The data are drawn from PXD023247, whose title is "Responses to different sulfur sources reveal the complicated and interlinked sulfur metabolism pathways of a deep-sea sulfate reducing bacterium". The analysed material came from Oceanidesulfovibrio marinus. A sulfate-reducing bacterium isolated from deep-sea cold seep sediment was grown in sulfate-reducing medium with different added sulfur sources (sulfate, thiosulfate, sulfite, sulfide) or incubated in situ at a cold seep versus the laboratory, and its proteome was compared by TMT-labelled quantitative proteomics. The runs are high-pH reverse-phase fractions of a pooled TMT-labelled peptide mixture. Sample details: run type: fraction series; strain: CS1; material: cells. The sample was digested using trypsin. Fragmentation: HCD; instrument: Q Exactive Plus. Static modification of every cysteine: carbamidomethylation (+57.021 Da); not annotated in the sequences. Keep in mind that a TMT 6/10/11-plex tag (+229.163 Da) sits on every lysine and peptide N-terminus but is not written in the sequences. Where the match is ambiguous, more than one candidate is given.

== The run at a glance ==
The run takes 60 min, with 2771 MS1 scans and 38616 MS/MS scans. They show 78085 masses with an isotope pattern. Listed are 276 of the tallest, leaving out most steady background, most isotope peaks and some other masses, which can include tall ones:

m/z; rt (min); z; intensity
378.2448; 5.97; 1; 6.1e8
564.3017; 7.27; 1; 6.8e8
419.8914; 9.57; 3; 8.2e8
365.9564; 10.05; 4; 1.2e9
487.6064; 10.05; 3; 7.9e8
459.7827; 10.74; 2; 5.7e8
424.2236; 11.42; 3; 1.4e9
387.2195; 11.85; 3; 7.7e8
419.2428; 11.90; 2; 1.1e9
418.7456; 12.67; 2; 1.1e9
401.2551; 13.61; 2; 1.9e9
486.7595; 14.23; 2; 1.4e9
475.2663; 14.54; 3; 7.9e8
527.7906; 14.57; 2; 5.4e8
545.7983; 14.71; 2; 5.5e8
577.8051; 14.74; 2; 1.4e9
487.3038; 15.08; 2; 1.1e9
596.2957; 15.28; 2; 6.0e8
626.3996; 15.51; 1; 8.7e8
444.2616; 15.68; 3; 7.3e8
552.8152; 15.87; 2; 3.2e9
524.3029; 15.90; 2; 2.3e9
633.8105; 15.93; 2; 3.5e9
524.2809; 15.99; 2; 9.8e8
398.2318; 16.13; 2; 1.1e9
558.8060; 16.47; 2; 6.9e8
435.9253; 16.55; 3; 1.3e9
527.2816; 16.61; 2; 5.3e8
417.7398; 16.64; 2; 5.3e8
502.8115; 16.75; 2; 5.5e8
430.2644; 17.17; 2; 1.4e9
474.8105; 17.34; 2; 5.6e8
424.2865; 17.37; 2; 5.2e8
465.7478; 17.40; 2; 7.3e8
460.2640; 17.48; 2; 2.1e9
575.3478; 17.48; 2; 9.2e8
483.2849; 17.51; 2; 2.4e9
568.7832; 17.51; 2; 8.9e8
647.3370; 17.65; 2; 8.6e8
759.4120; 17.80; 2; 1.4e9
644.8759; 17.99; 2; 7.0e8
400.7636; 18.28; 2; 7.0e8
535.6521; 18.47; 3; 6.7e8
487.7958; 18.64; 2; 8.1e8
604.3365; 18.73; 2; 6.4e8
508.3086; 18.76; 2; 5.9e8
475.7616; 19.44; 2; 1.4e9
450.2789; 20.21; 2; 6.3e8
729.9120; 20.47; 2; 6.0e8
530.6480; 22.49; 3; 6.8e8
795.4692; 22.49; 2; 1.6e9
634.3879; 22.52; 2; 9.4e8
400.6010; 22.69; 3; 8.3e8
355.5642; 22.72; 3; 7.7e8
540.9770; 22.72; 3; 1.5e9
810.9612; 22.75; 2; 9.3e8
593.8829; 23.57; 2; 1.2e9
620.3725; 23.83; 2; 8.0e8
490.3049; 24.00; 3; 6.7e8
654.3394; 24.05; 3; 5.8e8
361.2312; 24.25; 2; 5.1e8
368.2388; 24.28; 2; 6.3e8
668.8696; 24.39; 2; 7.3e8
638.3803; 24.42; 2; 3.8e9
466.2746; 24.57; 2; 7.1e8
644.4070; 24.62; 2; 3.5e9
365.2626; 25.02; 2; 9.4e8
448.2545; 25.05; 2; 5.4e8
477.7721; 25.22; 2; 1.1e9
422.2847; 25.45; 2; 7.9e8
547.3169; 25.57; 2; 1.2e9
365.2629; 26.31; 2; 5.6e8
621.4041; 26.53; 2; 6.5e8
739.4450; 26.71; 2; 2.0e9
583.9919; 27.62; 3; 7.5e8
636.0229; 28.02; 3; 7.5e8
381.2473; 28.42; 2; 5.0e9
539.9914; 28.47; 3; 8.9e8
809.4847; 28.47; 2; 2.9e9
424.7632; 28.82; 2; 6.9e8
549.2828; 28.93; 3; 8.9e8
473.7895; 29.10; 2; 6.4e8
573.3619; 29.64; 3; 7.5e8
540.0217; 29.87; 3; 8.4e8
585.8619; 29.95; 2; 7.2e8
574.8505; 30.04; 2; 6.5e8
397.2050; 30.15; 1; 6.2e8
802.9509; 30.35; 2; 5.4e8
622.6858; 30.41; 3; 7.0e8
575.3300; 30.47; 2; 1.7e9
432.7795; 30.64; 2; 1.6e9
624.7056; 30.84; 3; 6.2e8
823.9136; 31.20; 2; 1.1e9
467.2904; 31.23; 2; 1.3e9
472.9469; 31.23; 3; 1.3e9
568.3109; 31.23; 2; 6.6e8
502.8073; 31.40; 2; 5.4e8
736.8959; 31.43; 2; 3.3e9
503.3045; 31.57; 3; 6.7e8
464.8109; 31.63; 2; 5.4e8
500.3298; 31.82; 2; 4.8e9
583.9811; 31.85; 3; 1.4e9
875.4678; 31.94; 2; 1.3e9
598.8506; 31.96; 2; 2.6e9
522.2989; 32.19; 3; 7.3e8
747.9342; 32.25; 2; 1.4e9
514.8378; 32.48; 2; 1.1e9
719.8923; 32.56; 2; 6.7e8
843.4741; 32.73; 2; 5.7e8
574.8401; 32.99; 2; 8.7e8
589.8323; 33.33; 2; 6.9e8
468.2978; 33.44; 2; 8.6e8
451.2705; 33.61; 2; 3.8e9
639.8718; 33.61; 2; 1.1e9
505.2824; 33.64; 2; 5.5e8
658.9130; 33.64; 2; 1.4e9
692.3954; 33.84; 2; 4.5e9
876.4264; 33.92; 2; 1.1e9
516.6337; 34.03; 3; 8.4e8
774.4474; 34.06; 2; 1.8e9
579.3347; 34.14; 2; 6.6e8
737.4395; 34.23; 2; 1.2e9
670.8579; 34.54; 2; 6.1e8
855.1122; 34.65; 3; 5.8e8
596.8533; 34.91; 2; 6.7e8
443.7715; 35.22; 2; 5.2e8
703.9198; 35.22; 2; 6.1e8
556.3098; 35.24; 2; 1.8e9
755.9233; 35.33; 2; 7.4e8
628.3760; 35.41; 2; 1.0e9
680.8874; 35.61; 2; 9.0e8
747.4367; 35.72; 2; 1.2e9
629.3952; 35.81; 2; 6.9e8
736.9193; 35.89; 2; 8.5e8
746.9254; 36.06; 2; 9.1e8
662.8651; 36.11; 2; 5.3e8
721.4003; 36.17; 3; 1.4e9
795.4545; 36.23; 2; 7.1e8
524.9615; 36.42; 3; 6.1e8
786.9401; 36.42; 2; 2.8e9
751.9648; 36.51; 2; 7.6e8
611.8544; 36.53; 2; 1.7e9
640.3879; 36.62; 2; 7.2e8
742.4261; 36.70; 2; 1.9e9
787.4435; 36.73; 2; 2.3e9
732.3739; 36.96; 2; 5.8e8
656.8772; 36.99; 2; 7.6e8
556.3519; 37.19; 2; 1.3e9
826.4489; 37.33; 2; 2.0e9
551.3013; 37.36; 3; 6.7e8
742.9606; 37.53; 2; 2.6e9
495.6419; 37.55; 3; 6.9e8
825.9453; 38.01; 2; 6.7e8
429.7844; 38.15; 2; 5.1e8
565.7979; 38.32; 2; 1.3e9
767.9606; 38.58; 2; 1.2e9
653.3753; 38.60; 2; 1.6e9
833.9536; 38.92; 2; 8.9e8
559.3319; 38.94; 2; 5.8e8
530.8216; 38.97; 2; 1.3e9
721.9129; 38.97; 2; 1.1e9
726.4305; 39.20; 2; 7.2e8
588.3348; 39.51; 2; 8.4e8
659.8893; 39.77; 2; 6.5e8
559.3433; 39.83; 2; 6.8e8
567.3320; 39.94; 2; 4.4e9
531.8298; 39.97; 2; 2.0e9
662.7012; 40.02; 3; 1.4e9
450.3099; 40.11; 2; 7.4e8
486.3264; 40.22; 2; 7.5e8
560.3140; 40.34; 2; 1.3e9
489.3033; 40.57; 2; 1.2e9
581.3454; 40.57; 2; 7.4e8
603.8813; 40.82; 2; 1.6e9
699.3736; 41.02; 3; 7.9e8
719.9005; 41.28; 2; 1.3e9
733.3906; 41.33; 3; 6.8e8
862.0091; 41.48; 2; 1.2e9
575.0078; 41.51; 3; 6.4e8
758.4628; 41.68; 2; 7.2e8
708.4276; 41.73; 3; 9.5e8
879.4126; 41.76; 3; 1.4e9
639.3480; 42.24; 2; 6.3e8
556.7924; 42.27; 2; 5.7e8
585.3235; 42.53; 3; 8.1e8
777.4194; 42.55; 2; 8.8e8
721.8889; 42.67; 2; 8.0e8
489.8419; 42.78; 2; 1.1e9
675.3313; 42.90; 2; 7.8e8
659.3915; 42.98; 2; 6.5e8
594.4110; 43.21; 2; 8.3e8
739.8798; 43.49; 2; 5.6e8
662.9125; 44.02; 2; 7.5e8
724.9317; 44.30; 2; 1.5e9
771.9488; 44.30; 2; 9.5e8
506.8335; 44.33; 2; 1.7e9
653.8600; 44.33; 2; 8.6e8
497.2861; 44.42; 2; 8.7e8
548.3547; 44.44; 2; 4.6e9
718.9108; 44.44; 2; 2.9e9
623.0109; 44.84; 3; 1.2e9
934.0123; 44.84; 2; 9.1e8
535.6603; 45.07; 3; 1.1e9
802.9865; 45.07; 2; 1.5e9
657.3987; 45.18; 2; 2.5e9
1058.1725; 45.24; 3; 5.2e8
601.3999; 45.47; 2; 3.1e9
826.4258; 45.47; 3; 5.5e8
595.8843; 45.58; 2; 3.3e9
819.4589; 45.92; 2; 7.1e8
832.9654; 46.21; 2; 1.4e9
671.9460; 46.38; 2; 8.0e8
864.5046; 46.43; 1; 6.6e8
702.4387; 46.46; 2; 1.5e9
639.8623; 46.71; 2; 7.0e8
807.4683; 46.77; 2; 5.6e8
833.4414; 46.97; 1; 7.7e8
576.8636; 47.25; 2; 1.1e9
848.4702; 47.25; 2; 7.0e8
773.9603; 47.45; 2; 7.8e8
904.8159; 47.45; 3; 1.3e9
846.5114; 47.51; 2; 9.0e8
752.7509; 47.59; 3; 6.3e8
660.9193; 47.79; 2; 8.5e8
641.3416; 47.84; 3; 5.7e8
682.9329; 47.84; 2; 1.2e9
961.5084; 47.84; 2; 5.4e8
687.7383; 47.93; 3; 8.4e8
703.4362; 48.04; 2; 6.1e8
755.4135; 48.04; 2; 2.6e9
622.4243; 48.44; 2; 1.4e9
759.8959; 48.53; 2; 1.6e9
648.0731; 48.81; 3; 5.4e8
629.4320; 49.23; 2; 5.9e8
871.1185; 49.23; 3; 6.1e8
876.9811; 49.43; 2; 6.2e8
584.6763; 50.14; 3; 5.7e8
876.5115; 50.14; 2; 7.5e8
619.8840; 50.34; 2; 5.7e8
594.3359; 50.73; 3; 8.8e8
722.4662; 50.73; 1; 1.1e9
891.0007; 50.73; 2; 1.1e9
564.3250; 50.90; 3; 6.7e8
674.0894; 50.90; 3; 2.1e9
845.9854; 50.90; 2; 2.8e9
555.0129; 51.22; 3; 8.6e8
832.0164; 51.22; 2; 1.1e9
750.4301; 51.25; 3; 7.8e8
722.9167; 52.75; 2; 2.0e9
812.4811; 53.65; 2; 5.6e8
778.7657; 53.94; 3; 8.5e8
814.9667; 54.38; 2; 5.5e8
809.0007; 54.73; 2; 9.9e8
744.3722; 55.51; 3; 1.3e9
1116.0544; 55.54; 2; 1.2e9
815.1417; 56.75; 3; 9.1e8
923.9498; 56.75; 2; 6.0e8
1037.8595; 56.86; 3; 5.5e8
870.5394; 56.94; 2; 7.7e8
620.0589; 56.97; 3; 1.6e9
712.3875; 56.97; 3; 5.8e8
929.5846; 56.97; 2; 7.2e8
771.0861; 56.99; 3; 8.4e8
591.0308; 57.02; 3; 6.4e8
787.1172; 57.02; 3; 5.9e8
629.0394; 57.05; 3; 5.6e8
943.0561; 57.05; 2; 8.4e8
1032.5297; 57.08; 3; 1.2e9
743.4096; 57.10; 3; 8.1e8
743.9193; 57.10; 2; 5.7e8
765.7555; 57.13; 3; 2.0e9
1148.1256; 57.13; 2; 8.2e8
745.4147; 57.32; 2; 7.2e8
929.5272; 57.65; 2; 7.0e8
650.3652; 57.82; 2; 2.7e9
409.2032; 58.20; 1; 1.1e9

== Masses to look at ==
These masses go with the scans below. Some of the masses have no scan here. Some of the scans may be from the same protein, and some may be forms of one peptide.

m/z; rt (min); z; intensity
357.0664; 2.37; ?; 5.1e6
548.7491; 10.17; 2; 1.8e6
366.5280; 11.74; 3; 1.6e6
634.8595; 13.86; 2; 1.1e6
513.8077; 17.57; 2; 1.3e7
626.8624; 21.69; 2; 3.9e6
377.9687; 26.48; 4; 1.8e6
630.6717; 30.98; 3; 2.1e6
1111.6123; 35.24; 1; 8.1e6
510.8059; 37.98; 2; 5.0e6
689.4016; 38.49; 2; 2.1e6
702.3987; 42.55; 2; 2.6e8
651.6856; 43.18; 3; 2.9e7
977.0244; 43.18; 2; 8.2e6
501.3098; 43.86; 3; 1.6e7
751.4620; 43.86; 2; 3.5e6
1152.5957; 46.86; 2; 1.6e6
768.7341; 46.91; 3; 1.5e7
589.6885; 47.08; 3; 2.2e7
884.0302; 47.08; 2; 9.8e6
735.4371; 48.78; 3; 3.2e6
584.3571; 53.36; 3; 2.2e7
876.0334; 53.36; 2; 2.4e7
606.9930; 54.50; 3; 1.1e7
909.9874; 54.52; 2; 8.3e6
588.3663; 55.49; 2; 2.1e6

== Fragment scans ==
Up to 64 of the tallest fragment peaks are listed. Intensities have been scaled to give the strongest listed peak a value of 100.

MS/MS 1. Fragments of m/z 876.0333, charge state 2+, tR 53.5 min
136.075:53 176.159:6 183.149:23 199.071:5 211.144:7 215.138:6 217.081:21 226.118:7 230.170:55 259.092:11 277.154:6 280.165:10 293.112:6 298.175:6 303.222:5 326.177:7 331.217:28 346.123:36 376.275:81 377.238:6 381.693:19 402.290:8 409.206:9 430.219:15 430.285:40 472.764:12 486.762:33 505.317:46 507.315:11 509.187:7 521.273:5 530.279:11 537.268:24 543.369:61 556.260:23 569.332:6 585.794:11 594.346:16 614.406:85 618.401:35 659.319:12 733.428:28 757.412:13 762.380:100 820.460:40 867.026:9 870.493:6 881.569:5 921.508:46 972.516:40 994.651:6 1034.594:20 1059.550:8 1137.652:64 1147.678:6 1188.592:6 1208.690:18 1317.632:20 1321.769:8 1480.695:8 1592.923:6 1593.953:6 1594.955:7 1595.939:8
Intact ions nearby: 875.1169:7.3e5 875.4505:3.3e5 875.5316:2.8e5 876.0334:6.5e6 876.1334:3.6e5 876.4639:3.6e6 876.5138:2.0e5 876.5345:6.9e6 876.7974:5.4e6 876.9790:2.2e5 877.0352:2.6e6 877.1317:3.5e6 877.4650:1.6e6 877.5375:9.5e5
Peaks accounted for: 136.08 imm Y | 226.12 int. APG | 230.17 tag ion | 303.22 a1 | 331.22 b1 | 376.28 y1 | 402.29 a2 | 430.29 b2 | 507.32 y2 | 543.37 b3 | 569.33 y8(2+) | 594.35 y3 | 614.41 b4 | 757.41 y4 | 867.03 precursor-H2O(2+) | 870.49 y5 | 881.57 b7 | 994.65 b8 | 1137.65 y8 | 1208.69 y9 | 1321.77 y10
Peptide call: TVLAPGLLYSMK - 0.99
Source protein: Phenylalanine--tRNA ligase beta subunit (pheT, A0ABX6NKZ4)
Probable co-eluting peptide: FCPQPISEEYLLTSDLEK (3+, m/z 876.46): 505.32 y2 | 537.27 b2 | 618.40 y3 | 733.43 y4 | 762.38 b4 | 820.46 y5 | 921.51 y6 | 972.52 b6 | 1034.59 y7 | 1059.55 b7 | 1147.68 y8 | 1188.59 b8 | 1317.63 b9 | 1480.70 b10

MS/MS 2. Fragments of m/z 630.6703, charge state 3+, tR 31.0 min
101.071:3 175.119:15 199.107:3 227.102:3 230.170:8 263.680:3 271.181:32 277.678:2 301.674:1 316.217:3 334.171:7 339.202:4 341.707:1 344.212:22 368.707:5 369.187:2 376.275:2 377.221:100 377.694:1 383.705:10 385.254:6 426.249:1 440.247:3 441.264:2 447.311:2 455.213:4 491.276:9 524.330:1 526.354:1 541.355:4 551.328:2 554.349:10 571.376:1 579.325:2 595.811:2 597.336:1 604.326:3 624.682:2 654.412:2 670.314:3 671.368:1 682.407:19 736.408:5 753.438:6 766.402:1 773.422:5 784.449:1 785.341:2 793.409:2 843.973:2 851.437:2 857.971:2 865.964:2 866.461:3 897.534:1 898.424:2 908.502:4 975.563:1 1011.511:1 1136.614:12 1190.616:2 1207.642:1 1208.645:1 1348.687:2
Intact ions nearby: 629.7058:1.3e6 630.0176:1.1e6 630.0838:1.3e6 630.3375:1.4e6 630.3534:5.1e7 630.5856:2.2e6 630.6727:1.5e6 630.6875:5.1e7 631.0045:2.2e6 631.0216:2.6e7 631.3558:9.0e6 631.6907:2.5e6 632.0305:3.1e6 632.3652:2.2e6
Peaks accounted for: 175.12 y1 | 230.17 tag ion | 316.22 a1 | 334.17 b4(2+) | 344.21 b1 | 383.71 b5(2+) | 440.25 b6(2+) | 670.31 y6 | 766.40 b5 | 785.34 y7 | 898.42 y8 | 1011.51 y9
Peptide call: NHGEVLLLDSSYASR - 0.99
Source protein: DUF4340 domain-containing protein (E8L03_16265, A0ABX6NL71)
Probable co-eluting peptide: NPLQPEIDPDRPIR (3+, m/z 630.35): 385.25 y3 | 441.26 b2 | 541.36 y4 | 554.35 b3 | 682.41 b4 | 753.44 y6 | 908.50 b6 | 1136.61 b8 | 1207.64 y10 | 1348.69 b10

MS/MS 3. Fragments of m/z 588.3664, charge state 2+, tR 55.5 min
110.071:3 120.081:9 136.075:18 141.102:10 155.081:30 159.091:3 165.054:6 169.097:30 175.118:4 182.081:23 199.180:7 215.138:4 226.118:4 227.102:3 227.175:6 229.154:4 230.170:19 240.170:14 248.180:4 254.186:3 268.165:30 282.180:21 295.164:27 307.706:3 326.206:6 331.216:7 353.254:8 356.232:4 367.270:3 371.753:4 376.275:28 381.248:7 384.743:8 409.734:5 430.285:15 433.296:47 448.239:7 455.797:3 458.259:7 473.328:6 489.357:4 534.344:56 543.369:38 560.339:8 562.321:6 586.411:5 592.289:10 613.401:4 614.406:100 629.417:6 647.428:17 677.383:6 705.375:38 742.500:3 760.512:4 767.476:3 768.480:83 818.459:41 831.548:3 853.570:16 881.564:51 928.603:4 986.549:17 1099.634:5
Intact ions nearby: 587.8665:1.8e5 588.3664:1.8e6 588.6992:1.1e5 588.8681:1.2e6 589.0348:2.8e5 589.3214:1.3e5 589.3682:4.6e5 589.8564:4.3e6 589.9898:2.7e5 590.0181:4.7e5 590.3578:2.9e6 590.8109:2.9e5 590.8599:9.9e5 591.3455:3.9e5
Compared with scan 1, the neutral mass is about 575.33 Da lighter. Shared peaks include that scan's b1, b2, b3, b4 and b7. Shifted by that mass: that scan's y4 to 182.08 (y1 here), y5 to 295.16 (y2 here), y8 to 562.32 (y5 here).
Peaks accounted for: 136.08 imm Y | 182.08 y1 | 226.12 int. APG | 230.17 tag ion | 268.17 int. PGL | 282.18 int. LAP | 295.16 y2 | 331.22 b1 | 381.25 int. VLAP | 430.29 b2 | 543.37 b3 | 562.32 y5 | 586.41 a4 | 614.41 b4 | 768.48 b6 | 853.57 a7 | 881.56 b7
Peptide call: TVLAPGLLY - 0.99
Source protein: Phenylalanine--tRNA ligase beta subunit (pheT, A0ABX6NKZ4)

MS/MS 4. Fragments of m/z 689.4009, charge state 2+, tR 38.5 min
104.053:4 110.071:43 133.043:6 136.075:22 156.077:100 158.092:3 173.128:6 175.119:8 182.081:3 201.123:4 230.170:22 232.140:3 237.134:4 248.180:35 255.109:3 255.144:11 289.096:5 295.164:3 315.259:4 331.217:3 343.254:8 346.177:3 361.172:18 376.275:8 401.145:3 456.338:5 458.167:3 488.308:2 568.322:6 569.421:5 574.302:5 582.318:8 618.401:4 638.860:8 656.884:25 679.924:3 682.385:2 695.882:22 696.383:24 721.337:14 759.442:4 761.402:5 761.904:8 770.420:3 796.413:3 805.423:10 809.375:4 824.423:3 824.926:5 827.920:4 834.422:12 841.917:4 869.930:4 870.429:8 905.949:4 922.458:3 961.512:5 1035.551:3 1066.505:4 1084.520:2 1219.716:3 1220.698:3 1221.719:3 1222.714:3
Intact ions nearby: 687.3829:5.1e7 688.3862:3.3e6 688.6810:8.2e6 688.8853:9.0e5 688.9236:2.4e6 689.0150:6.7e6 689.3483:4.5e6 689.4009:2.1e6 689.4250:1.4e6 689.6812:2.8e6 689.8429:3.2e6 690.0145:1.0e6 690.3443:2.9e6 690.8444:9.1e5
Peaks accounted for: 136.08 imm Y | 158.09 y1-NH3 | 175.12 y1 | 230.17 tag ion | 315.26 a1 | 343.25 b1 | 456.34 b2 | 569.42 b3 | 809.38 y7 | 922.46 y8 | 1035.55 y9
Peptide call: LIIPSEASYR - 0.90
Source protein: Phenylalanine--tRNA ligase beta subunit (pheT, A0ABX6NKZ4)

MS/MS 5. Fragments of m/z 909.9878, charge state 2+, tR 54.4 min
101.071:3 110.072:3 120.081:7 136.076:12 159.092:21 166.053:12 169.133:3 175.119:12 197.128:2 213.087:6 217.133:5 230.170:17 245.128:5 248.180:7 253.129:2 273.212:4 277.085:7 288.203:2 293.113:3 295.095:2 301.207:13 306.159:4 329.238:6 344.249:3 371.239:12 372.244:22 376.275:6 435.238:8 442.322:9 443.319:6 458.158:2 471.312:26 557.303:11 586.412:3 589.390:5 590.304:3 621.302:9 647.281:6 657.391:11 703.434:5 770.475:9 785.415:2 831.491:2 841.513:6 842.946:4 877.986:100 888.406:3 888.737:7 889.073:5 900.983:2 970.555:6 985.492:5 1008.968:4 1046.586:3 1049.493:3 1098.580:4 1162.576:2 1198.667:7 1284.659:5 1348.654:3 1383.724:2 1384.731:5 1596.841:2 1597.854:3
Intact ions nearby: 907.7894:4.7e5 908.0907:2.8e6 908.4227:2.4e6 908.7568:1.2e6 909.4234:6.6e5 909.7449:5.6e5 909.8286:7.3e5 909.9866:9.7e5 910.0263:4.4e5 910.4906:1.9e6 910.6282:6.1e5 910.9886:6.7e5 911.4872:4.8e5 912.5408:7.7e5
Peaks accounted for: 159.09 imm W | 175.12 y1 | 230.17 tag ion | 273.21 a1 | 288.20 y2 | 301.21 b1 | 344.25 a2 | 371.24 y3-CH4SO | 372.24 b2 | 435.24 y3 | 443.32 a3 | 471.31 b3 | 557.30 y5-CH4SO | 621.30 y5 | 657.39 b4 | 770.48 b5 | 785.42 y7-CH4SO | 841.51 b6 | 877.99 precursor-CH4SO(2+) | 900.98 precursor-H2O(2+) | 970.56 b7 | 985.49 y9-CH4SO | 1049.49 y9 | 1098.58 y10-CH4SO | 1162.58 y10 | 1198.67 b9 | 1284.66 y11-CH4SO | 1348.65 y11 | 1383.72 y12-CH4SO | 1384.73 b11
Peptide call: AAVWLAELDADM[+15.9949]LR - 0.99
Source protein: Phenylalanine--tRNA ligase beta subunit (pheT, A0ABX6NKZ4)

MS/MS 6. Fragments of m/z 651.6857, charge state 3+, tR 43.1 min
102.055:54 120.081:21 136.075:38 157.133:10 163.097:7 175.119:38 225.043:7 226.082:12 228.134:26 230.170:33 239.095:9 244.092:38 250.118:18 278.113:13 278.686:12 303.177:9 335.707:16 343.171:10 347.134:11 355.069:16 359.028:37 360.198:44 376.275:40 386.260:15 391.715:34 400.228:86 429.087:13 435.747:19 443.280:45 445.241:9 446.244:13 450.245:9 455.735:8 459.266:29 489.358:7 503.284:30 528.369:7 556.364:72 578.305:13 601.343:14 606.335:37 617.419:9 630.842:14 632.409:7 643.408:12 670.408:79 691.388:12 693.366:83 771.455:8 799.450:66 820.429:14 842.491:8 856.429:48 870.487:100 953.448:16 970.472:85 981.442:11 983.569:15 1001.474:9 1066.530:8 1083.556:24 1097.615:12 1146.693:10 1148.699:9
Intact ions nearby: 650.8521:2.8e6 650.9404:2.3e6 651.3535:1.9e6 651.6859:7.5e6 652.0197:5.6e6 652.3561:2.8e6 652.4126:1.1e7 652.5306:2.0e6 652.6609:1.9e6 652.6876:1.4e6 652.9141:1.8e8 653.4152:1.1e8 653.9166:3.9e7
Peaks accounted for: 102.06 imm E | 120.08 imm F | 136.08 imm Y | 175.12 y1 | 226.08 int. NE-H2O | 228.13 int. LN | 230.17 tag ion | 244.09 int. NE | 250.12 int. NY-CO | 278.11 int. NY | 303.18 y2 | 343.17 y3-NH3 | 360.20 y3 | 386.26 b2 | 443.28 b3 | 459.27 y4 | 528.37 a4 | 556.36 b4 | 606.34 y5 | 670.41 b5 | 693.37 y6 | 771.46 a6 | 799.45 b6 | 842.49 a7 | 856.43 y7 | 870.49 b7 | 953.45 y8-NH3 | 970.47 y8 | 983.57 b8 | 1066.53 y9-NH3 | 1083.56 y9 | 1097.62 b9
Peptide call: GVGLNEAINYSFVGQR - 0.99
Source protein: Phenylalanine--tRNA ligase beta subunit (pheT, A0ABX6NKZ4)

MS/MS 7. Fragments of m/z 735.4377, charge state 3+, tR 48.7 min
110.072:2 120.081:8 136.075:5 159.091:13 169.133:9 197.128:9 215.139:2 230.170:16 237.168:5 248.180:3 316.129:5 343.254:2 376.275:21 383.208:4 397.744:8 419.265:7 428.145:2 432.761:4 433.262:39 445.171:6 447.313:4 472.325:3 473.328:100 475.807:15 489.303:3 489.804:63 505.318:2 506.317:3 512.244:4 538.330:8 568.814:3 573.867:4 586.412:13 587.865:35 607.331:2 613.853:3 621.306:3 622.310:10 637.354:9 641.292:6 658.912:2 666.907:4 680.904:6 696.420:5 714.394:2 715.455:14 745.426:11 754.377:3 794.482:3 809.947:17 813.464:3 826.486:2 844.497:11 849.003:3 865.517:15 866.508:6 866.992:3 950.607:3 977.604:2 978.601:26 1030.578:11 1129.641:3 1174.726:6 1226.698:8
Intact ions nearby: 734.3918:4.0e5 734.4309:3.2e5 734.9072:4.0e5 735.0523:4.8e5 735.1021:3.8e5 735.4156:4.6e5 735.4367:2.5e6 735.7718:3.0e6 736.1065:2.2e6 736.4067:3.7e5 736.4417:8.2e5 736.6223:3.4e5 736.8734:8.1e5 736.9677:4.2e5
Peaks accounted for: 136.08 imm Y | 159.09 imm W | 230.17 tag ion | 237.17 y2(2+) | 376.28 y1 | 383.21 int. PVW | 445.17 int. WEE | 473.33 y2 | 586.41 y3 | 613.85 y8(2+) | 641.29 int. PVWEE | 715.46 y4 | 754.38 int. PVWEEL | 826.49 y5-H2O | 844.50 y5 | 1030.58 y6 | 1129.64 y7 | 1226.70 y8
Peptide call: ARYTAAIPVWEELPK with an M+2 precursor - 0.90
Source protein: Phenylalanine--tRNA ligase beta subunit (pheT, A0ABX6NKZ4)

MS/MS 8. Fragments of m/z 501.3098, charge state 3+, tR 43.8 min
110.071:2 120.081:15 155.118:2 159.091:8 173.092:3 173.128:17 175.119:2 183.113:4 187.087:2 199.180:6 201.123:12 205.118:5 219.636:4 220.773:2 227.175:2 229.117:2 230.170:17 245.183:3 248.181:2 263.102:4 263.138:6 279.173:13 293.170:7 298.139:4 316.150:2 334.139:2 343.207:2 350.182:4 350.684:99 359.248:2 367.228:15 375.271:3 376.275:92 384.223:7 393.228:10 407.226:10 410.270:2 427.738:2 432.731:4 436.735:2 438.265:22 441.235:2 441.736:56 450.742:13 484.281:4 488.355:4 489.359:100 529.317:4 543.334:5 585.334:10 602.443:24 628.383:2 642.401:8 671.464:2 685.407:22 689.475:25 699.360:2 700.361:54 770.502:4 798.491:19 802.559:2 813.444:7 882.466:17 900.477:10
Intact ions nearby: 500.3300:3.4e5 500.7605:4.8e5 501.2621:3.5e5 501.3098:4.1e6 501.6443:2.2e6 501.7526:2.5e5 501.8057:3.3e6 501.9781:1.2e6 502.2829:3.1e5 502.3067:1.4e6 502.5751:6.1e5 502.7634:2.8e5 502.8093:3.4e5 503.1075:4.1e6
Peaks accounted for: 110.07 imm H | 120.08 imm F | 173.13 int. LS-CO | 183.11 int. LS-H2O | 199.18 int. LL-CO | 201.12 int. LS | 219.64 b2(2+) | 227.18 int. LL | 229.12 int. DL | 230.17 tag ion | 245.18 y2(2+) | 263.10 int. FD | 293.17 b3(2+) | 298.14 int. DLS-H2O | 316.15 int. DLS | 334.14 int. AFD | 350.68 b4(2+) | 359.25 y1-NH3 | 367.23 b1 | 376.28 y1 | 407.23 b5(2+) | 410.27 a2 | 438.27 b2 | 441.74 b6-H2O(2+) | 450.74 b6(2+) | 489.36 y2 | 585.33 b3 | 602.44 y3 | 671.46 y4-H2O | 689.48 y4 | 700.36 b4 | 802.56 y5 | 813.44 b5 | 882.47 b6-H2O | 900.48 b6
Peptide call: HAFDLSLLK - 0.99
Source protein: Phenylalanine--tRNA ligase beta subunit (pheT, A0ABX6NKZ4)

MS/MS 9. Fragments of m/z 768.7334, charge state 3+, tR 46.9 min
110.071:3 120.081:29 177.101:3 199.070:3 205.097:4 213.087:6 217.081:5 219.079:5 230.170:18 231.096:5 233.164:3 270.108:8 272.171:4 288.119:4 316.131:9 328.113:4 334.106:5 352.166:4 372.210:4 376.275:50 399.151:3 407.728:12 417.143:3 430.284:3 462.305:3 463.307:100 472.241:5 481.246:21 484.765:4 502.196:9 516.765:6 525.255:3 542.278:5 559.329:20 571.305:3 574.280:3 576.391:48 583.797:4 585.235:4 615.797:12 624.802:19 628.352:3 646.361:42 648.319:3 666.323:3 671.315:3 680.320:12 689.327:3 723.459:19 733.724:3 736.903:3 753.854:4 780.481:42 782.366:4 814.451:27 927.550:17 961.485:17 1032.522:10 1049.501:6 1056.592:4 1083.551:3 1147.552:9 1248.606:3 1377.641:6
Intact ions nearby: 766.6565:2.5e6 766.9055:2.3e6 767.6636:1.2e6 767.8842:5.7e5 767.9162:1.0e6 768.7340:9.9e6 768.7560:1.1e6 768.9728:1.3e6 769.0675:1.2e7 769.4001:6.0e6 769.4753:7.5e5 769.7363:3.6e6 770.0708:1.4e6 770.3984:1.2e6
Peaks accounted for: 120.08 imm F | 177.10 int. FG-CO | 199.07 int. ES-H2O | 205.10 int. FG | 213.09 int. TE-H2O | 217.08 int. ES | 219.08 int. AM[+15.9949] | 230.17 tag ion | 231.10 int. TE | 270.11 int. ADT-H2O | 288.12 int. ADT | 316.13 int. PAM[+15.9949] | 334.11 int. M[+15.9949]AD | 352.17 int. FGF | 376.28 y1 | 430.28 b2 | 463.31 y2 | 502.20 int. PAM[+15.9949]AD | 559.33 b3 | 576.39 y3 | 628.35 b4-H2O | 646.36 b4 | 723.46 y4 | 780.48 y5 | 814.45 b6 | 927.55 y6 | 961.49 b7 | 1032.52 b8 | 1056.59 y7 | 1083.55 b9-CH4SO | 1147.55 b9 | 1248.61 b10 | 1377.64 b11
Peptide call: SLESPAM[+15.9949]ADTEFGFISK - 0.99
Source protein: Phenylalanine--tRNA ligase beta subunit (pheT, A0ABX6NKZ4)

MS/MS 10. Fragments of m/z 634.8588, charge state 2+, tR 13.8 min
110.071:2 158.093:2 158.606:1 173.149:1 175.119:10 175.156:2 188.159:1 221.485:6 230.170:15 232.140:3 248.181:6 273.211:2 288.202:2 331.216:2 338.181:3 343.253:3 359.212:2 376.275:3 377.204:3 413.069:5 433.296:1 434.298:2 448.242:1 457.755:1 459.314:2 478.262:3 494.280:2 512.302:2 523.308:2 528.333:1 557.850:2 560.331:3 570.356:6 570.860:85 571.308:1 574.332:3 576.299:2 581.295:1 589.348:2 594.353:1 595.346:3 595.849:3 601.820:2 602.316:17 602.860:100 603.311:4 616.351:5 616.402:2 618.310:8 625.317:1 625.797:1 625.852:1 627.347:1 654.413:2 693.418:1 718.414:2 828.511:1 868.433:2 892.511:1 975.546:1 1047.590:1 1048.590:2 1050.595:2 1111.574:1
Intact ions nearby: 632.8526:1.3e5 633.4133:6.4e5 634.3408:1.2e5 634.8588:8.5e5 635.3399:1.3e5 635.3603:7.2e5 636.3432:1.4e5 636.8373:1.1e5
Peaks accounted for: 230.17 tag ion | 376.28 y1 | 377.20 b1 | 448.24 b2 | 459.31 y2-CH4SO | 512.30 b3-CH4SO | 523.31 y2 | 576.30 b3 | 602.86 precursor-CH4SO(2+) | 625.85 precursor-H2O(2+) | 693.42 y4 | 828.51 y6-CH4SO | 892.51 y6
Peptide call: M[+15.9949]AQAVM[+15.9949]K - 0.90
Source protein: Phenylalanine--tRNA ligase beta subunit (pheT, A0ABX6NKZ4)

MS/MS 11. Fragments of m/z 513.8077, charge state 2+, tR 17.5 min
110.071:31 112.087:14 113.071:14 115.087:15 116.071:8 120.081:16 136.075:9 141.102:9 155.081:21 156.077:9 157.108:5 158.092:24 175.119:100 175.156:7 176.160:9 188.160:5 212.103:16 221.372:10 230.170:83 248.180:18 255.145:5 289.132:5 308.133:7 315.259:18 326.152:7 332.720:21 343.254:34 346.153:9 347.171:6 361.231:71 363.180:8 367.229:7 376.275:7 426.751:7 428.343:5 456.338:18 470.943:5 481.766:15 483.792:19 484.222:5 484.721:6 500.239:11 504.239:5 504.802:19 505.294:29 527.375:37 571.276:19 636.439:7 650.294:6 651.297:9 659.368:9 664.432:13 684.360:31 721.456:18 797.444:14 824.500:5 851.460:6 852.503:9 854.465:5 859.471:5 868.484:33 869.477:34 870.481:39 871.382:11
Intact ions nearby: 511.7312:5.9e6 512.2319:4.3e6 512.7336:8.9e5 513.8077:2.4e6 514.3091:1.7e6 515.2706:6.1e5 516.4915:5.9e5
Peaks accounted for: 110.07 imm H | 112.09 imm R-NH3 | 157.11 y1-H2O | 158.09 y1-NH3 | 175.12 y1 | 230.17 tag ion | 289.13 y2-NH3 | 315.26 a1 | 332.72 b4(2+) | 343.25 b1 | 346.15 y3-NH3 | 361.23 b5(2+) | 363.18 y3 | 426.75 b6(2+) | 428.34 a2 | 456.34 b2 | 500.24 y4 | 504.80 precursor-H2O(2+) | 505.29 precursor-NH3(2+) | 527.38 b3 | 571.28 y5 | 636.44 a4 | 664.43 b4 | 684.36 y6 | 721.46 b5 | 824.50 a6 | 852.50 b6
Peptide call: LIAHGMR - 0.98
Source protein: Phenylalanine--tRNA ligase beta subunit (pheT, A0ABX6NKZ4)

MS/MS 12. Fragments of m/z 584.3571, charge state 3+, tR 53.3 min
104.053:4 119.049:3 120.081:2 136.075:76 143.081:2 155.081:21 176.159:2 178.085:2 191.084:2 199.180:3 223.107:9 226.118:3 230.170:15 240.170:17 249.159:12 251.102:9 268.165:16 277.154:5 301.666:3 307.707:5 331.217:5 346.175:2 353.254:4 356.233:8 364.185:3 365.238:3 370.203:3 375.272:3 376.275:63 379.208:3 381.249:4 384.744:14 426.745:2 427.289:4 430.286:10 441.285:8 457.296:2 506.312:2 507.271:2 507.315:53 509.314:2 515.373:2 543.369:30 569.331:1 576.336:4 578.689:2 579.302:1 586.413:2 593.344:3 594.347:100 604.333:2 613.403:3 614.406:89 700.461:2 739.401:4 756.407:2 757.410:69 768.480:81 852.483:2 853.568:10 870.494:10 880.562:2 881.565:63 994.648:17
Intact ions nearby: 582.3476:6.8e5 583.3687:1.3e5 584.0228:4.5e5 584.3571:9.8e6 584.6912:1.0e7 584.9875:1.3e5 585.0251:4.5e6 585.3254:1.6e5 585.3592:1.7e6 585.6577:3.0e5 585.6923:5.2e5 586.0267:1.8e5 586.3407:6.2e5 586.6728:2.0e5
Same neutral mass as scan 1, in a different charge state and at about the same time. Shared peaks include scan 1's b7, b8, y1, y2, y3, y4, y5 and y8(2+).
Peaks accounted for: 104.05 imm M | 136.08 imm Y | 155.08 int. PG | 223.11 int. YS-CO | 226.12 int. APG | 230.17 tag ion | 249.16 int. LY-CO | 251.10 int. YS | 268.17 int. PGL | 277.15 int. LY | 331.22 b1 | 346.18 int. LYS-H2O | 364.19 int. LYS | 370.20 y4-H2O(2+) | 376.28 y1 | 379.21 y4(2+) | 381.25 int. VLAP | 426.75 y5-H2O(2+) | 430.29 b2 | 507.32 y2 | 515.37 a3 | 543.37 b3 | 569.33 y8(2+) | 576.34 y3-H2O | 586.41 a4 | 594.35 y3 | 614.41 b4 | 739.40 y4-H2O | 757.41 y4 | 768.48 b6 | 852.48 y5-H2O | 853.57 a7 | 870.49 y5 | 881.57 b7 | 994.65 b8
Peptide call: TVLAPGLLYSMK - 0.99
Source protein: Phenylalanine--tRNA ligase beta subunit (pheT, A0ABX6NKZ4)

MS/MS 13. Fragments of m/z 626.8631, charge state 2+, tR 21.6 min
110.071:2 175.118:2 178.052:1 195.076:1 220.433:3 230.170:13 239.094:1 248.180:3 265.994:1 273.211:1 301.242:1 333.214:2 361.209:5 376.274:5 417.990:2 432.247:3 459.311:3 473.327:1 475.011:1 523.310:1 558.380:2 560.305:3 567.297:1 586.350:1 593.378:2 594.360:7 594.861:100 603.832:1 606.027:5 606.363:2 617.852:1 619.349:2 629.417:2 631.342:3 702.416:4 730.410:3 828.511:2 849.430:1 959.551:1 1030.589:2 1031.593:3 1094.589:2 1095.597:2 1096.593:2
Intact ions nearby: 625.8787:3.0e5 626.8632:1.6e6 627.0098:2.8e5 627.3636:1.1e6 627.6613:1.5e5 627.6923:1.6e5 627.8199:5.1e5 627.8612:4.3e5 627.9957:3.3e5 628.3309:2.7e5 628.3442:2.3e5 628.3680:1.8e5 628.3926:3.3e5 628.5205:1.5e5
Against scan 10, this peptide measures about 15.99 Da lighter. Recurring here: scan 10's y1 and y2. Shifted by that mass: that scan's b1 to 361.21, b2 to 432.25, b3 to 560.31.
Peaks accounted for: 230.17 tag ion | 333.21 a1 | 361.21 b1 | 376.27 y1 | 432.25 b2 | 459.31 y2-CH4SO | 523.31 y2 | 558.38 y3-CH4SO | 560.31 b3 | 594.86 precursor-CH4SO(2+) | 617.85 precursor-H2O(2+) | 629.42 y4-CH4SO | 631.34 b4 | 702.42 a5 | 730.41 b5 | 828.51 y6-CH4SO
Peptide call: MAQAVM[+15.9949]K - 0.90
Source protein: Phenylalanine--tRNA ligase beta subunit (pheT, A0ABX6NKZ4)

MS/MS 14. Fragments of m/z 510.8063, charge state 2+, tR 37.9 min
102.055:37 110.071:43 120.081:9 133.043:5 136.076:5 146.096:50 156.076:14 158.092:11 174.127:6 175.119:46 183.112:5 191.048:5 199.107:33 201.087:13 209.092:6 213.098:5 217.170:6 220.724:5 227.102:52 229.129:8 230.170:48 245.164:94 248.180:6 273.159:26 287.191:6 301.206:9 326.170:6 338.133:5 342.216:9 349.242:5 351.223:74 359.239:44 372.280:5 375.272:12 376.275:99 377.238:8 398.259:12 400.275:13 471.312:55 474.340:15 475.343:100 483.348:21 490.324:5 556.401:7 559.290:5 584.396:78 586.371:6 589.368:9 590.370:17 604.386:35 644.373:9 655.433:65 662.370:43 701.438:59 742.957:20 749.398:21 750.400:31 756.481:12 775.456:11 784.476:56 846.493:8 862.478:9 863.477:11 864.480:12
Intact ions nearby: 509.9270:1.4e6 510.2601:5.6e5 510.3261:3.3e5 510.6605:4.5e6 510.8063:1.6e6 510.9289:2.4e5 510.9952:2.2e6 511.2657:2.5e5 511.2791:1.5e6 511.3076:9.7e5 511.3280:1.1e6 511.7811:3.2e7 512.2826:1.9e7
Peaks accounted for: 120.08 imm F | 158.09 y1-NH3 | 175.12 y1 | 229.13 y2-NH3 | 230.17 tag ion | 342.22 y3-NH3 | 349.24 a1 | 359.24 y3 | 377.24 b1 | 490.32 b2 | 644.37 y6 | 662.37 b4 | 775.46 b5 | 846.49 b6
Peptide call: FLGDLAR - 0.90
Source protein: DUF2336 domain-containing protein (E8L03_01560, A0ABX6NDM9)

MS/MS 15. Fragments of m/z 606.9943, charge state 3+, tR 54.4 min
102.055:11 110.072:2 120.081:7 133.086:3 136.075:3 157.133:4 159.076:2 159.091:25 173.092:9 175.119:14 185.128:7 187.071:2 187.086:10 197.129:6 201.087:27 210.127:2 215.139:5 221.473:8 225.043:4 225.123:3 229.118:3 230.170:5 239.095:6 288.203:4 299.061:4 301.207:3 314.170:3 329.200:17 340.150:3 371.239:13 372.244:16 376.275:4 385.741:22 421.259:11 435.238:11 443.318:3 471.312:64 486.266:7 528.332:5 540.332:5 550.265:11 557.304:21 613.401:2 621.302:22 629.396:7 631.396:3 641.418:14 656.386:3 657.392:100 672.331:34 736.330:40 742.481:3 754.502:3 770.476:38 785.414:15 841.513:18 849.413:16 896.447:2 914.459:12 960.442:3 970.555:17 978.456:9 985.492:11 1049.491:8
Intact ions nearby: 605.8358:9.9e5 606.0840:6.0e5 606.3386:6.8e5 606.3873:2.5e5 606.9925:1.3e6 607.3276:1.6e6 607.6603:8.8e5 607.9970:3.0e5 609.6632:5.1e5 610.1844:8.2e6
The same neutral mass as scan 5, in a different charge state and at about the same time. The peaks in common include scan 5's b5, b6, b7, y1, y2, y3, y5 and y9.
Peaks accounted for: 102.06 imm E | 157.13 int. LA-CO | 159.08 int. DA-CO | 159.09 imm W | 173.09 int. AE-CO | 175.12 y1 | 185.13 int. LA | 187.07 int. DA | 201.09 int. AE | 229.12 int. LD | 230.17 tag ion | 288.20 y2 | 301.21 b1 | 314.17 int. LAE | 371.24 y3-CH4SO | 372.24 b2 | 435.24 y3 | 443.32 a3 | 471.31 b3 | 486.27 y4-CH4SO | 550.27 y4 | 557.30 y5-CH4SO | 621.30 y5 | 629.40 a4 | 657.39 b4 | 672.33 y6-CH4SO | 736.33 y6 | 742.48 a5 | 770.48 b5 | 785.41 y7-CH4SO | 841.51 b6 | 849.41 y7 | 914.46 y8-CH4SO | 960.44 y8-H2O | 970.56 b7 | 978.46 y8 | 985.49 y9-CH4SO | 1049.49 y9
Peptide call: AAVWLAELDADM[+15.9949]LR - 0.99
Source protein: Phenylalanine--tRNA ligase beta subunit (pheT, A0ABX6NKZ4)

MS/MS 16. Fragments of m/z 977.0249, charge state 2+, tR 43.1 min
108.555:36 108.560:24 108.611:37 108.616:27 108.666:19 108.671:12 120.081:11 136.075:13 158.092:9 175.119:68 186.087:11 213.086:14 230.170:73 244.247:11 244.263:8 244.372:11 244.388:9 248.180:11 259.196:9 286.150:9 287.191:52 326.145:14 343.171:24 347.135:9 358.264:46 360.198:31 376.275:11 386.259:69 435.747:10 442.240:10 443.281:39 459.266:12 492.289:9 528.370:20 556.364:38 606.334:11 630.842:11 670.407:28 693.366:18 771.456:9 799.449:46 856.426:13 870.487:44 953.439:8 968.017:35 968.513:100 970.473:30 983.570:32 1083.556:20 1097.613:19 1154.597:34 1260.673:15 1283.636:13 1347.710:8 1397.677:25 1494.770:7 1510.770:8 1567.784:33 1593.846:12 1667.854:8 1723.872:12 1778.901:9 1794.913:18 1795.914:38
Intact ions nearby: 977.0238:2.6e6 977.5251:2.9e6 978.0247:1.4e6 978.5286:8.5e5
The same neutral mass as scan 6, in a different charge state and at about the same time. Shared peaks include scan 6's y1, y3, y4, y5, y6, y7, y8 and y9.
Peaks accounted for: 120.08 imm F | 136.08 imm Y | 158.09 y1-NH3 | 175.12 y1 | 186.09 int. GQ | 230.17 tag ion | 259.20 a1 | 286.15 y2-NH3 | 287.19 b1 | 343.17 y3-NH3 | 358.26 a2 | 360.20 y3 | 386.26 b2 | 442.24 y4-NH3 | 443.28 b3 | 459.27 y4 | 528.37 a4 | 556.36 b4 | 606.33 y5 | 670.41 b5 | 693.37 y6 | 771.46 a6 | 799.45 b6 | 856.43 y7 | 870.49 b7 | 953.44 y8-NH3 | 968.02 precursor-H2O(2+) | 968.51 precursor-NH3(2+) | 970.47 y8 | 983.57 b8 | 1083.56 y9 | 1097.61 b9 | 1154.60 y10 | 1260.67 b10 | 1283.64 y11 | 1347.71 b11 | 1397.68 y12 | 1494.77 b12 | 1510.77 y13 | 1567.78 y14 | 1593.85 b13
Peptide call: GVGLNEAINYSFVGQR - 0.99
Source protein: Phenylalanine--tRNA ligase beta subunit (pheT, A0ABX6NKZ4)

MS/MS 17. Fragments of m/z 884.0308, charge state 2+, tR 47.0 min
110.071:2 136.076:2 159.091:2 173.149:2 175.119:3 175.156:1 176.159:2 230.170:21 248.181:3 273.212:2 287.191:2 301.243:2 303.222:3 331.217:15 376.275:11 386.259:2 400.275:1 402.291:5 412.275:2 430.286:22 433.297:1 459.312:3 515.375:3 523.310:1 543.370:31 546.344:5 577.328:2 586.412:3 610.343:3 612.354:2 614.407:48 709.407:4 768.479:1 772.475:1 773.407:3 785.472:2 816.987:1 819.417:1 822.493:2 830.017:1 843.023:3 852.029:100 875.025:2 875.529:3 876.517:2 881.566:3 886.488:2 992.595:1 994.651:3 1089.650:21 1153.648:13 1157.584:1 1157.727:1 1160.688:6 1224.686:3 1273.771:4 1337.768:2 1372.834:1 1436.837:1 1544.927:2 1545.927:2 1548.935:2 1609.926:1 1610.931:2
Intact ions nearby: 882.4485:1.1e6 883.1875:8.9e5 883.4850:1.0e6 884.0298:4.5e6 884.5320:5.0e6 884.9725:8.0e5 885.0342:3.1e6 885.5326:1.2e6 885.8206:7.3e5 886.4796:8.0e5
Relative to scan 1, the neutral mass is about 15.99 Da heavier. The peaks in common include scan 1's b1, b2, b3, b4, b7, b8 and y1. Shifted by that mass: that scan's y2 to 523.31, y3 to 610.34, y4 to 773.41, y5 to 886.49, y8 to 1153.65.
Peaks accounted for: 136.08 imm Y | 230.17 tag ion | 303.22 a1 | 331.22 b1 | 376.28 y1 | 402.29 a2 | 412.28 b2-H2O | 430.29 b2 | 459.31 y2-CH4SO | 515.38 a3 | 523.31 y2 | 543.37 b3 | 546.34 y3-CH4SO | 577.33 y8(2+) | 586.41 a4 | 610.34 y3 | 614.41 b4 | 709.41 y4-CH4SO | 768.48 b6 | 773.41 y4 | 822.49 y5-CH4SO | 852.03 precursor-CH4SO(2+) | 875.03 precursor-H2O(2+) | 875.53 precursor-H2O(2+) 13C | 881.57 b7 | 886.49 y5 | 992.60 y7-CH4SO | 994.65 b8 | 1089.65 y8-CH4SO | 1153.65 y8 | 1160.69 y9-CH4SO | 1224.69 y9 | 1273.77 y10-CH4SO | 1337.77 y10 | 1372.83 y11-CH4SO | 1436.84 y11
Peptide call: TVLAPGLLYSM[+15.9949]K - 0.99
Source protein: Phenylalanine--tRNA ligase beta subunit (pheT, A0ABX6NKZ4)

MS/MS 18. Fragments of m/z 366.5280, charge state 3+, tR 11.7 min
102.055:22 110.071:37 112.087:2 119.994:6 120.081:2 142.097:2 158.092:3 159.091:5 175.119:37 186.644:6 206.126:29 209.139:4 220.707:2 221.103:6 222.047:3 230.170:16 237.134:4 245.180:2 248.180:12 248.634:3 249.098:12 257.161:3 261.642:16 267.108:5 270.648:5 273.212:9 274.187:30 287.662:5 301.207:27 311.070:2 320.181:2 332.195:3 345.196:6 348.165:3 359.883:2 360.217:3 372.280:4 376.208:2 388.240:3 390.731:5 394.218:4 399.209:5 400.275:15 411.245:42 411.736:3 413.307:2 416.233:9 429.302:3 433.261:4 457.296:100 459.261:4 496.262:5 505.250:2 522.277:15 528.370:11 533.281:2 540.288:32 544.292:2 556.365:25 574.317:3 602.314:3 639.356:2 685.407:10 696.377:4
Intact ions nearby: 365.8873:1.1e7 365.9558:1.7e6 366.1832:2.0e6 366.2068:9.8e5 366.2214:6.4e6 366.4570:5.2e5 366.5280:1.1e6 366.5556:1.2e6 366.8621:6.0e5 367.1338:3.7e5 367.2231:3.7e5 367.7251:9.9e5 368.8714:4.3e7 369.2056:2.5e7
Peaks accounted for: 102.06 imm E | 110.07 imm H | 112.09 imm R-NH3 | 158.09 y1-NH3 | 159.09 imm W | 175.12 y1 | 230.17 tag ion | 248.63 y4(2+) | 388.24 a2 | 399.21 y3 | 416.23 b2 | 496.26 y4 | 574.32 a3 | 602.31 b3
Peptide call: EGWPHSR - 0.30
Source protein: Phenylalanine--tRNA ligase beta subunit (pheT, A0ABX6NKZ4), if the peptide is right
Probable co-eluting peptide: AVGVEHVR (3+, m/z 365.89): 274.19 y2 | 400.28 b2 | 411.25 y3 | 457.30 b3 | 540.29 y4 | 556.37 b4 | 639.36 y5 | 685.41 b5 | 696.38 y6

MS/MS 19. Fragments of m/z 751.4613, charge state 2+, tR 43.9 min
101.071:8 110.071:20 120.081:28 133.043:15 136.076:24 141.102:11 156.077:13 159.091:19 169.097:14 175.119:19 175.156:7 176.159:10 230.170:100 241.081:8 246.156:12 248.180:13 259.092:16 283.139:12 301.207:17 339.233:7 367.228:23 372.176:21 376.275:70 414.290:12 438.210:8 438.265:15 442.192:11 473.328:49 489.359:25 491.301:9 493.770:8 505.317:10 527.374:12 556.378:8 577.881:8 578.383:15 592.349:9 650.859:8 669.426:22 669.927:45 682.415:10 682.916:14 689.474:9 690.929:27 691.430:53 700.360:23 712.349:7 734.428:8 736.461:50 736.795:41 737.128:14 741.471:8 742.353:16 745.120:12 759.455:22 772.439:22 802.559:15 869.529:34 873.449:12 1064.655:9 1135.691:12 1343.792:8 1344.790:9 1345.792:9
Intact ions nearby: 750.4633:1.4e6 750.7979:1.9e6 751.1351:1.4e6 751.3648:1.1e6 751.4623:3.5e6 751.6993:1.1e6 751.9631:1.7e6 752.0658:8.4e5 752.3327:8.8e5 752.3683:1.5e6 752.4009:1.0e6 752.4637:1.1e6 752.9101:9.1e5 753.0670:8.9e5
The same neutral mass as scan 8, in a different charge state and at about the same time. The peaks in common include that scan's b1, b2, b4, y1, y2, y4 and y5.
Peaks accounted for: 110.07 imm H | 120.08 imm F | 230.17 tag ion | 339.23 a1 | 367.23 b1 | 376.28 y1 | 438.27 b2 | 489.36 y2 | 689.47 y4 | 700.36 b4 | 802.56 y5 | 1064.66 y7 | 1135.69 y8
Peptide call: HAFDLSLLK - 0.99
Source protein: Phenylalanine--tRNA ligase beta subunit (pheT, A0ABX6NKZ4)

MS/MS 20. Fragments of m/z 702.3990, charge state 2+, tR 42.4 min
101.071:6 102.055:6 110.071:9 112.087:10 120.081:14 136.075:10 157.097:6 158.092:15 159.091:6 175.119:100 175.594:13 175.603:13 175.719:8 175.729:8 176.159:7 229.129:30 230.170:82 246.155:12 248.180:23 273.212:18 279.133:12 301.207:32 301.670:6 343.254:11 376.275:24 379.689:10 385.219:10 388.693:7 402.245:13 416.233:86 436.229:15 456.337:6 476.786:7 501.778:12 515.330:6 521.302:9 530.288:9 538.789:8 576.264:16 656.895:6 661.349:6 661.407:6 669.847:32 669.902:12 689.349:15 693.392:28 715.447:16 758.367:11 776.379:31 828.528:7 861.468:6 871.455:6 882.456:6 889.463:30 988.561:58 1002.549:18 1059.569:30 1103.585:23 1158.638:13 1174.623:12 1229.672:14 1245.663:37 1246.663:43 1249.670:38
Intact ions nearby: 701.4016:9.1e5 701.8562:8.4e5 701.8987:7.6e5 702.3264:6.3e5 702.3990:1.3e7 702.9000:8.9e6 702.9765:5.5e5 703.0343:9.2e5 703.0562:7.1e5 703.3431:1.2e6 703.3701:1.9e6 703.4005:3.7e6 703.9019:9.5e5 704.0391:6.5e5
Peaks accounted for: 112.09 imm R-NH3 | 157.10 int. GV | 158.09 y1-NH3 | 175.12 y1 | 229.13 y2-NH3 | 230.17 tag ion | 246.16 y2 | 273.21 a1 | 301.21 b1 | 385.22 y4-NH3 | 402.25 y4 | 416.23 b2 | 515.33 y5 | 576.26 b3 | 661.35 a4 | 689.35 b4 | 693.39 precursor-H2O(2+) | 715.45 y7 | 758.37 b5-H2O | 776.38 b5 | 828.53 y8 | 861.47 a6 | 871.46 b6-H2O | 889.46 b6 | 988.56 y9 | 1002.55 b7 | 1059.57 b8 | 1103.59 y10 | 1158.64 b9 | 1229.67 b10
Peptide call: ADCLSILGVAR - 0.99
Source protein: Phenylalanine--tRNA ligase beta subunit (pheT, A0ABX6NKZ4)

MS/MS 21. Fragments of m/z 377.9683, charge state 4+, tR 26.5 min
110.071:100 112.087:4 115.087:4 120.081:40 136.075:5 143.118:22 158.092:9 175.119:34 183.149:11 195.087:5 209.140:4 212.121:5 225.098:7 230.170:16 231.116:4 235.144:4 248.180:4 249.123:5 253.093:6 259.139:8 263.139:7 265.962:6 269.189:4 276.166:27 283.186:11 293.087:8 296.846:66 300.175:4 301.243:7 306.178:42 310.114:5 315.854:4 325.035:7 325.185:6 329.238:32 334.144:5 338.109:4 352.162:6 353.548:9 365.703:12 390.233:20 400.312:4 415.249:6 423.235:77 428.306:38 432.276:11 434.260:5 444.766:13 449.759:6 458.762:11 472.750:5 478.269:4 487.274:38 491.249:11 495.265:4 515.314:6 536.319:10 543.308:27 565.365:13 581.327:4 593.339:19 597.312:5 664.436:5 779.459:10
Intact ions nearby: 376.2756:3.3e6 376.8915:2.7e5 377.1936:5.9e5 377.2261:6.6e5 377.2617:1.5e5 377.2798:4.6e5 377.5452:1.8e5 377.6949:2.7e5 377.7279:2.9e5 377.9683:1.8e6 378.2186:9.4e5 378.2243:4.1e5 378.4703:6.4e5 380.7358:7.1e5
Peaks accounted for: 110.07 imm H | 112.09 imm R-NH3 | 120.08 imm F | 158.09 y1-NH3 | 175.12 y1 | 195.09 int. HG | 212.12 y3(2+) | 225.10 int. DH-CO | 230.17 tag ion | 249.12 int. FT | 253.09 int. DH | 259.14 y2-NH3 | 276.17 y2 | 283.19 b3(2+) | 301.24 a1 | 306.18 b6(3+) | 310.11 int. DHG | 325.19 b7(3+) | 329.24 b1 | 352.16 int. HVD | 365.70 y6(2+) | 390.23 b5(2+) | 400.31 a2 | 423.24 y3 | 428.31 b2 | 449.76 b6-H2O(2+) | 458.76 b6(2+) | 472.75 y8(2+) | 478.27 b7-H2O(2+) | 487.27 b7(2+) | 536.32 y4 | 565.37 b3 | 593.34 y5 | 664.44 b4 | 779.46 b5
Peptide call: VVHVDHGLFTR - 0.99
Source protein: Uncharacterized protein (E8L03_06560, A0ABX6NEN4)

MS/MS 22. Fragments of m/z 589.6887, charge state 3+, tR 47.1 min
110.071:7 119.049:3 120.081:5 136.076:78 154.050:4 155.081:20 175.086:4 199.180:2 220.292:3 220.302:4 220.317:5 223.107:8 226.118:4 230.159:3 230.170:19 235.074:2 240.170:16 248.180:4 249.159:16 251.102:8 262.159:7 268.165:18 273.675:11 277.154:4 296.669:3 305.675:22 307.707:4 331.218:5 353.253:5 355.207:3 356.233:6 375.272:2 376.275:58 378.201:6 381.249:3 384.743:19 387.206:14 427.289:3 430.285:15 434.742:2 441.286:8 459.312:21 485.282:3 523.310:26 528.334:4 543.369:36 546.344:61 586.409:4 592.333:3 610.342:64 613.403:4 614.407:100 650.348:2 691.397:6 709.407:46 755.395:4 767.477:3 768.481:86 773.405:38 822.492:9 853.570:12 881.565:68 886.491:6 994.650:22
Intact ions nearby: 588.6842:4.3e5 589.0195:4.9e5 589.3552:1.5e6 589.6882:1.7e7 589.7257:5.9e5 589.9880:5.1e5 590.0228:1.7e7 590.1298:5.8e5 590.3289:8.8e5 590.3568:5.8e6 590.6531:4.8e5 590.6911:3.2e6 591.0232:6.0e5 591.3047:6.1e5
The same neutral mass as scan 17, at another charge and at about the same time. Recurring here: that scan's b6, b7, b8, y1, y2, y3, y4 and y5.
Peaks accounted for: 136.08 imm Y | 155.08 int. PG | 223.11 int. YS-CO | 226.12 int. APG | 230.16 y2-CH4SO(2+) | 230.17 tag ion | 235.07 int. SM[+15.9949] | 249.16 int. LY-CO | 251.10 int. YS | 262.16 y2(2+) | 268.17 int. PGL | 273.68 y3-CH4SO(2+) | 277.15 int. LY | 296.67 y3-H2O(2+) | 305.68 y3(2+) | 331.22 b1 | 355.21 y4-CH4SO(2+) | 376.28 y1 | 378.20 y4-H2O(2+) | 381.25 int. VLAP | 387.21 y4(2+) | 430.29 b2 | 434.74 y5-H2O(2+) | 459.31 y2-CH4SO | 523.31 y2 | 543.37 b3 | 546.34 y3-CH4SO | 586.41 a4 | 592.33 y3-H2O | 610.34 y3 | 614.41 b4 | 709.41 y4-CH4SO | 755.40 y4-H2O | 768.48 b6 | 773.41 y4 | 822.49 y5-CH4SO | 853.57 a7 | 881.57 b7 | 886.49 y5 | 994.65 b8
Peptide call: TVLAPGLLYSM[+15.9949]K - 0.99
Source protein: Phenylalanine--tRNA ligase beta subunit (pheT, A0ABX6NKZ4)

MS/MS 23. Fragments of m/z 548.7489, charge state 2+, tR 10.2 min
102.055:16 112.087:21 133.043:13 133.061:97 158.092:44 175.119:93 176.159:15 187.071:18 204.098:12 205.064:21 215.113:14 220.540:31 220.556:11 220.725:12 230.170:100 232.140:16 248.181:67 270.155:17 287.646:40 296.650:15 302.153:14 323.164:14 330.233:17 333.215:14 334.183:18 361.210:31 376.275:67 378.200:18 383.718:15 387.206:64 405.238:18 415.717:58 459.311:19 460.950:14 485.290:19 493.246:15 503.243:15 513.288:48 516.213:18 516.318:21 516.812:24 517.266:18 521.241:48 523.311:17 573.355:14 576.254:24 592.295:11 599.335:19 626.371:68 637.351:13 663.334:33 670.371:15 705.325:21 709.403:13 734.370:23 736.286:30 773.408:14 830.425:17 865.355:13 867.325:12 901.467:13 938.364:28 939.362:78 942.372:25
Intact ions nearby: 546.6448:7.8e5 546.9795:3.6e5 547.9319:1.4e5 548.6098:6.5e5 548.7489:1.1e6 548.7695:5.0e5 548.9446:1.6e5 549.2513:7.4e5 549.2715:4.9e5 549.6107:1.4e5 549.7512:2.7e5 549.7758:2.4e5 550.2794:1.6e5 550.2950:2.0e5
Peaks accounted for: 112.09 imm R-NH3 | 133.04 imm C(cam) | 158.09 y1-NH3 | 175.12 y1 | 215.11 y2-NH3 | 230.17 tag ion | 232.14 y2 | 333.22 a1 | 361.21 b1 | 493.25 a2 | 521.24 b2 | 576.25 y5 | 705.33 b4 | 736.29 y6 | 865.36 b5
Peptide call: MCPSCGR - 0.65
Source protein: Twitching motility protein PilT (E8L03_14780, A0ABX6NIS5), if the peptide is right

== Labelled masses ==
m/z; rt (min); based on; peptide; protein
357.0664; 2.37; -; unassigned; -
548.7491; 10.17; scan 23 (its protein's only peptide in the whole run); MCPSCGR (uncertain); Twitching motility protein PilT (A0ABX6NIS5), if the peptide is right (rests on one peptide)
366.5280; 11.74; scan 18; EGWPHSR (only a guess); pheT, if the peptide is right
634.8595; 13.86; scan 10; M[+15.9949]AQAVM[+15.9949]K; pheT
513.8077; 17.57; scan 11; LIAHGMR; pheT
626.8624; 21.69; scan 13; MAQAVM[+15.9949]K; pheT
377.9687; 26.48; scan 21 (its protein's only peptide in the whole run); VVHVDHGLFTR; Uncharacterized protein (A0ABX6NEN4) (rests on one peptide)
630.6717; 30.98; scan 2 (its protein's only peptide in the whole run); NHGEVLLLDSSYASR; DUF4340 domain-containing protein (A0ABX6NL71) (rests on one peptide)
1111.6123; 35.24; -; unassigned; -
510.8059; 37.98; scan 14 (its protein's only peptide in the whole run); FLGDLAR; DUF2336 domain-containing protein (A0ABX6NDM9) (rests on one peptide)
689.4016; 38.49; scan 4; LIIPSEASYR; pheT
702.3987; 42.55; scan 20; ADCLSILGVAR; pheT
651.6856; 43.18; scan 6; GVGLNEAINYSFVGQR; pheT
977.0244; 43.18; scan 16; GVGLNEAINYSFVGQR; pheT
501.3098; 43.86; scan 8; HAFDLSLLK; pheT
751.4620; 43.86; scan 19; HAFDLSLLK; pheT
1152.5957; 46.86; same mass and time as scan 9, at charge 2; SLESPAM[+15.9949]ADTEFGFISK; pheT
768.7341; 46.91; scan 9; SLESPAM[+15.9949]ADTEFGFISK; pheT
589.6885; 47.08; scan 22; TVLAPGLLYSM[+15.9949]K; pheT
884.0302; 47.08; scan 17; TVLAPGLLYSM[+15.9949]K; pheT
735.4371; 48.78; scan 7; ARYTAAIPVWEELPK with an M+2 precursor; pheT
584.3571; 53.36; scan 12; TVLAPGLLYSMK; pheT
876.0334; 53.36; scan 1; TVLAPGLLYSMK; pheT
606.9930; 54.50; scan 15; AAVWLAELDADM[+15.9949]LR; pheT
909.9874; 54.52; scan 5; AAVWLAELDADM[+15.9949]LR; pheT
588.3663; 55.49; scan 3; TVLAPGLLY; pheT

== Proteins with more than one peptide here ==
- Scans 1, 3, 4, 5, 6, 7, 8, 9, 10, 11, 12, 13, 15, 16, 17, 19, 20 and 22: 11 peptides of Phenylalanine--tRNA ligase beta subunit (pheT, A0ABX6NKZ4). These scans cover residues 167-177, 243-249, 270-278, 356-365, 491-507, 514-529, 557-568, 690-718 and 798-804 of its 810 residues. Scan 18 may belong here too.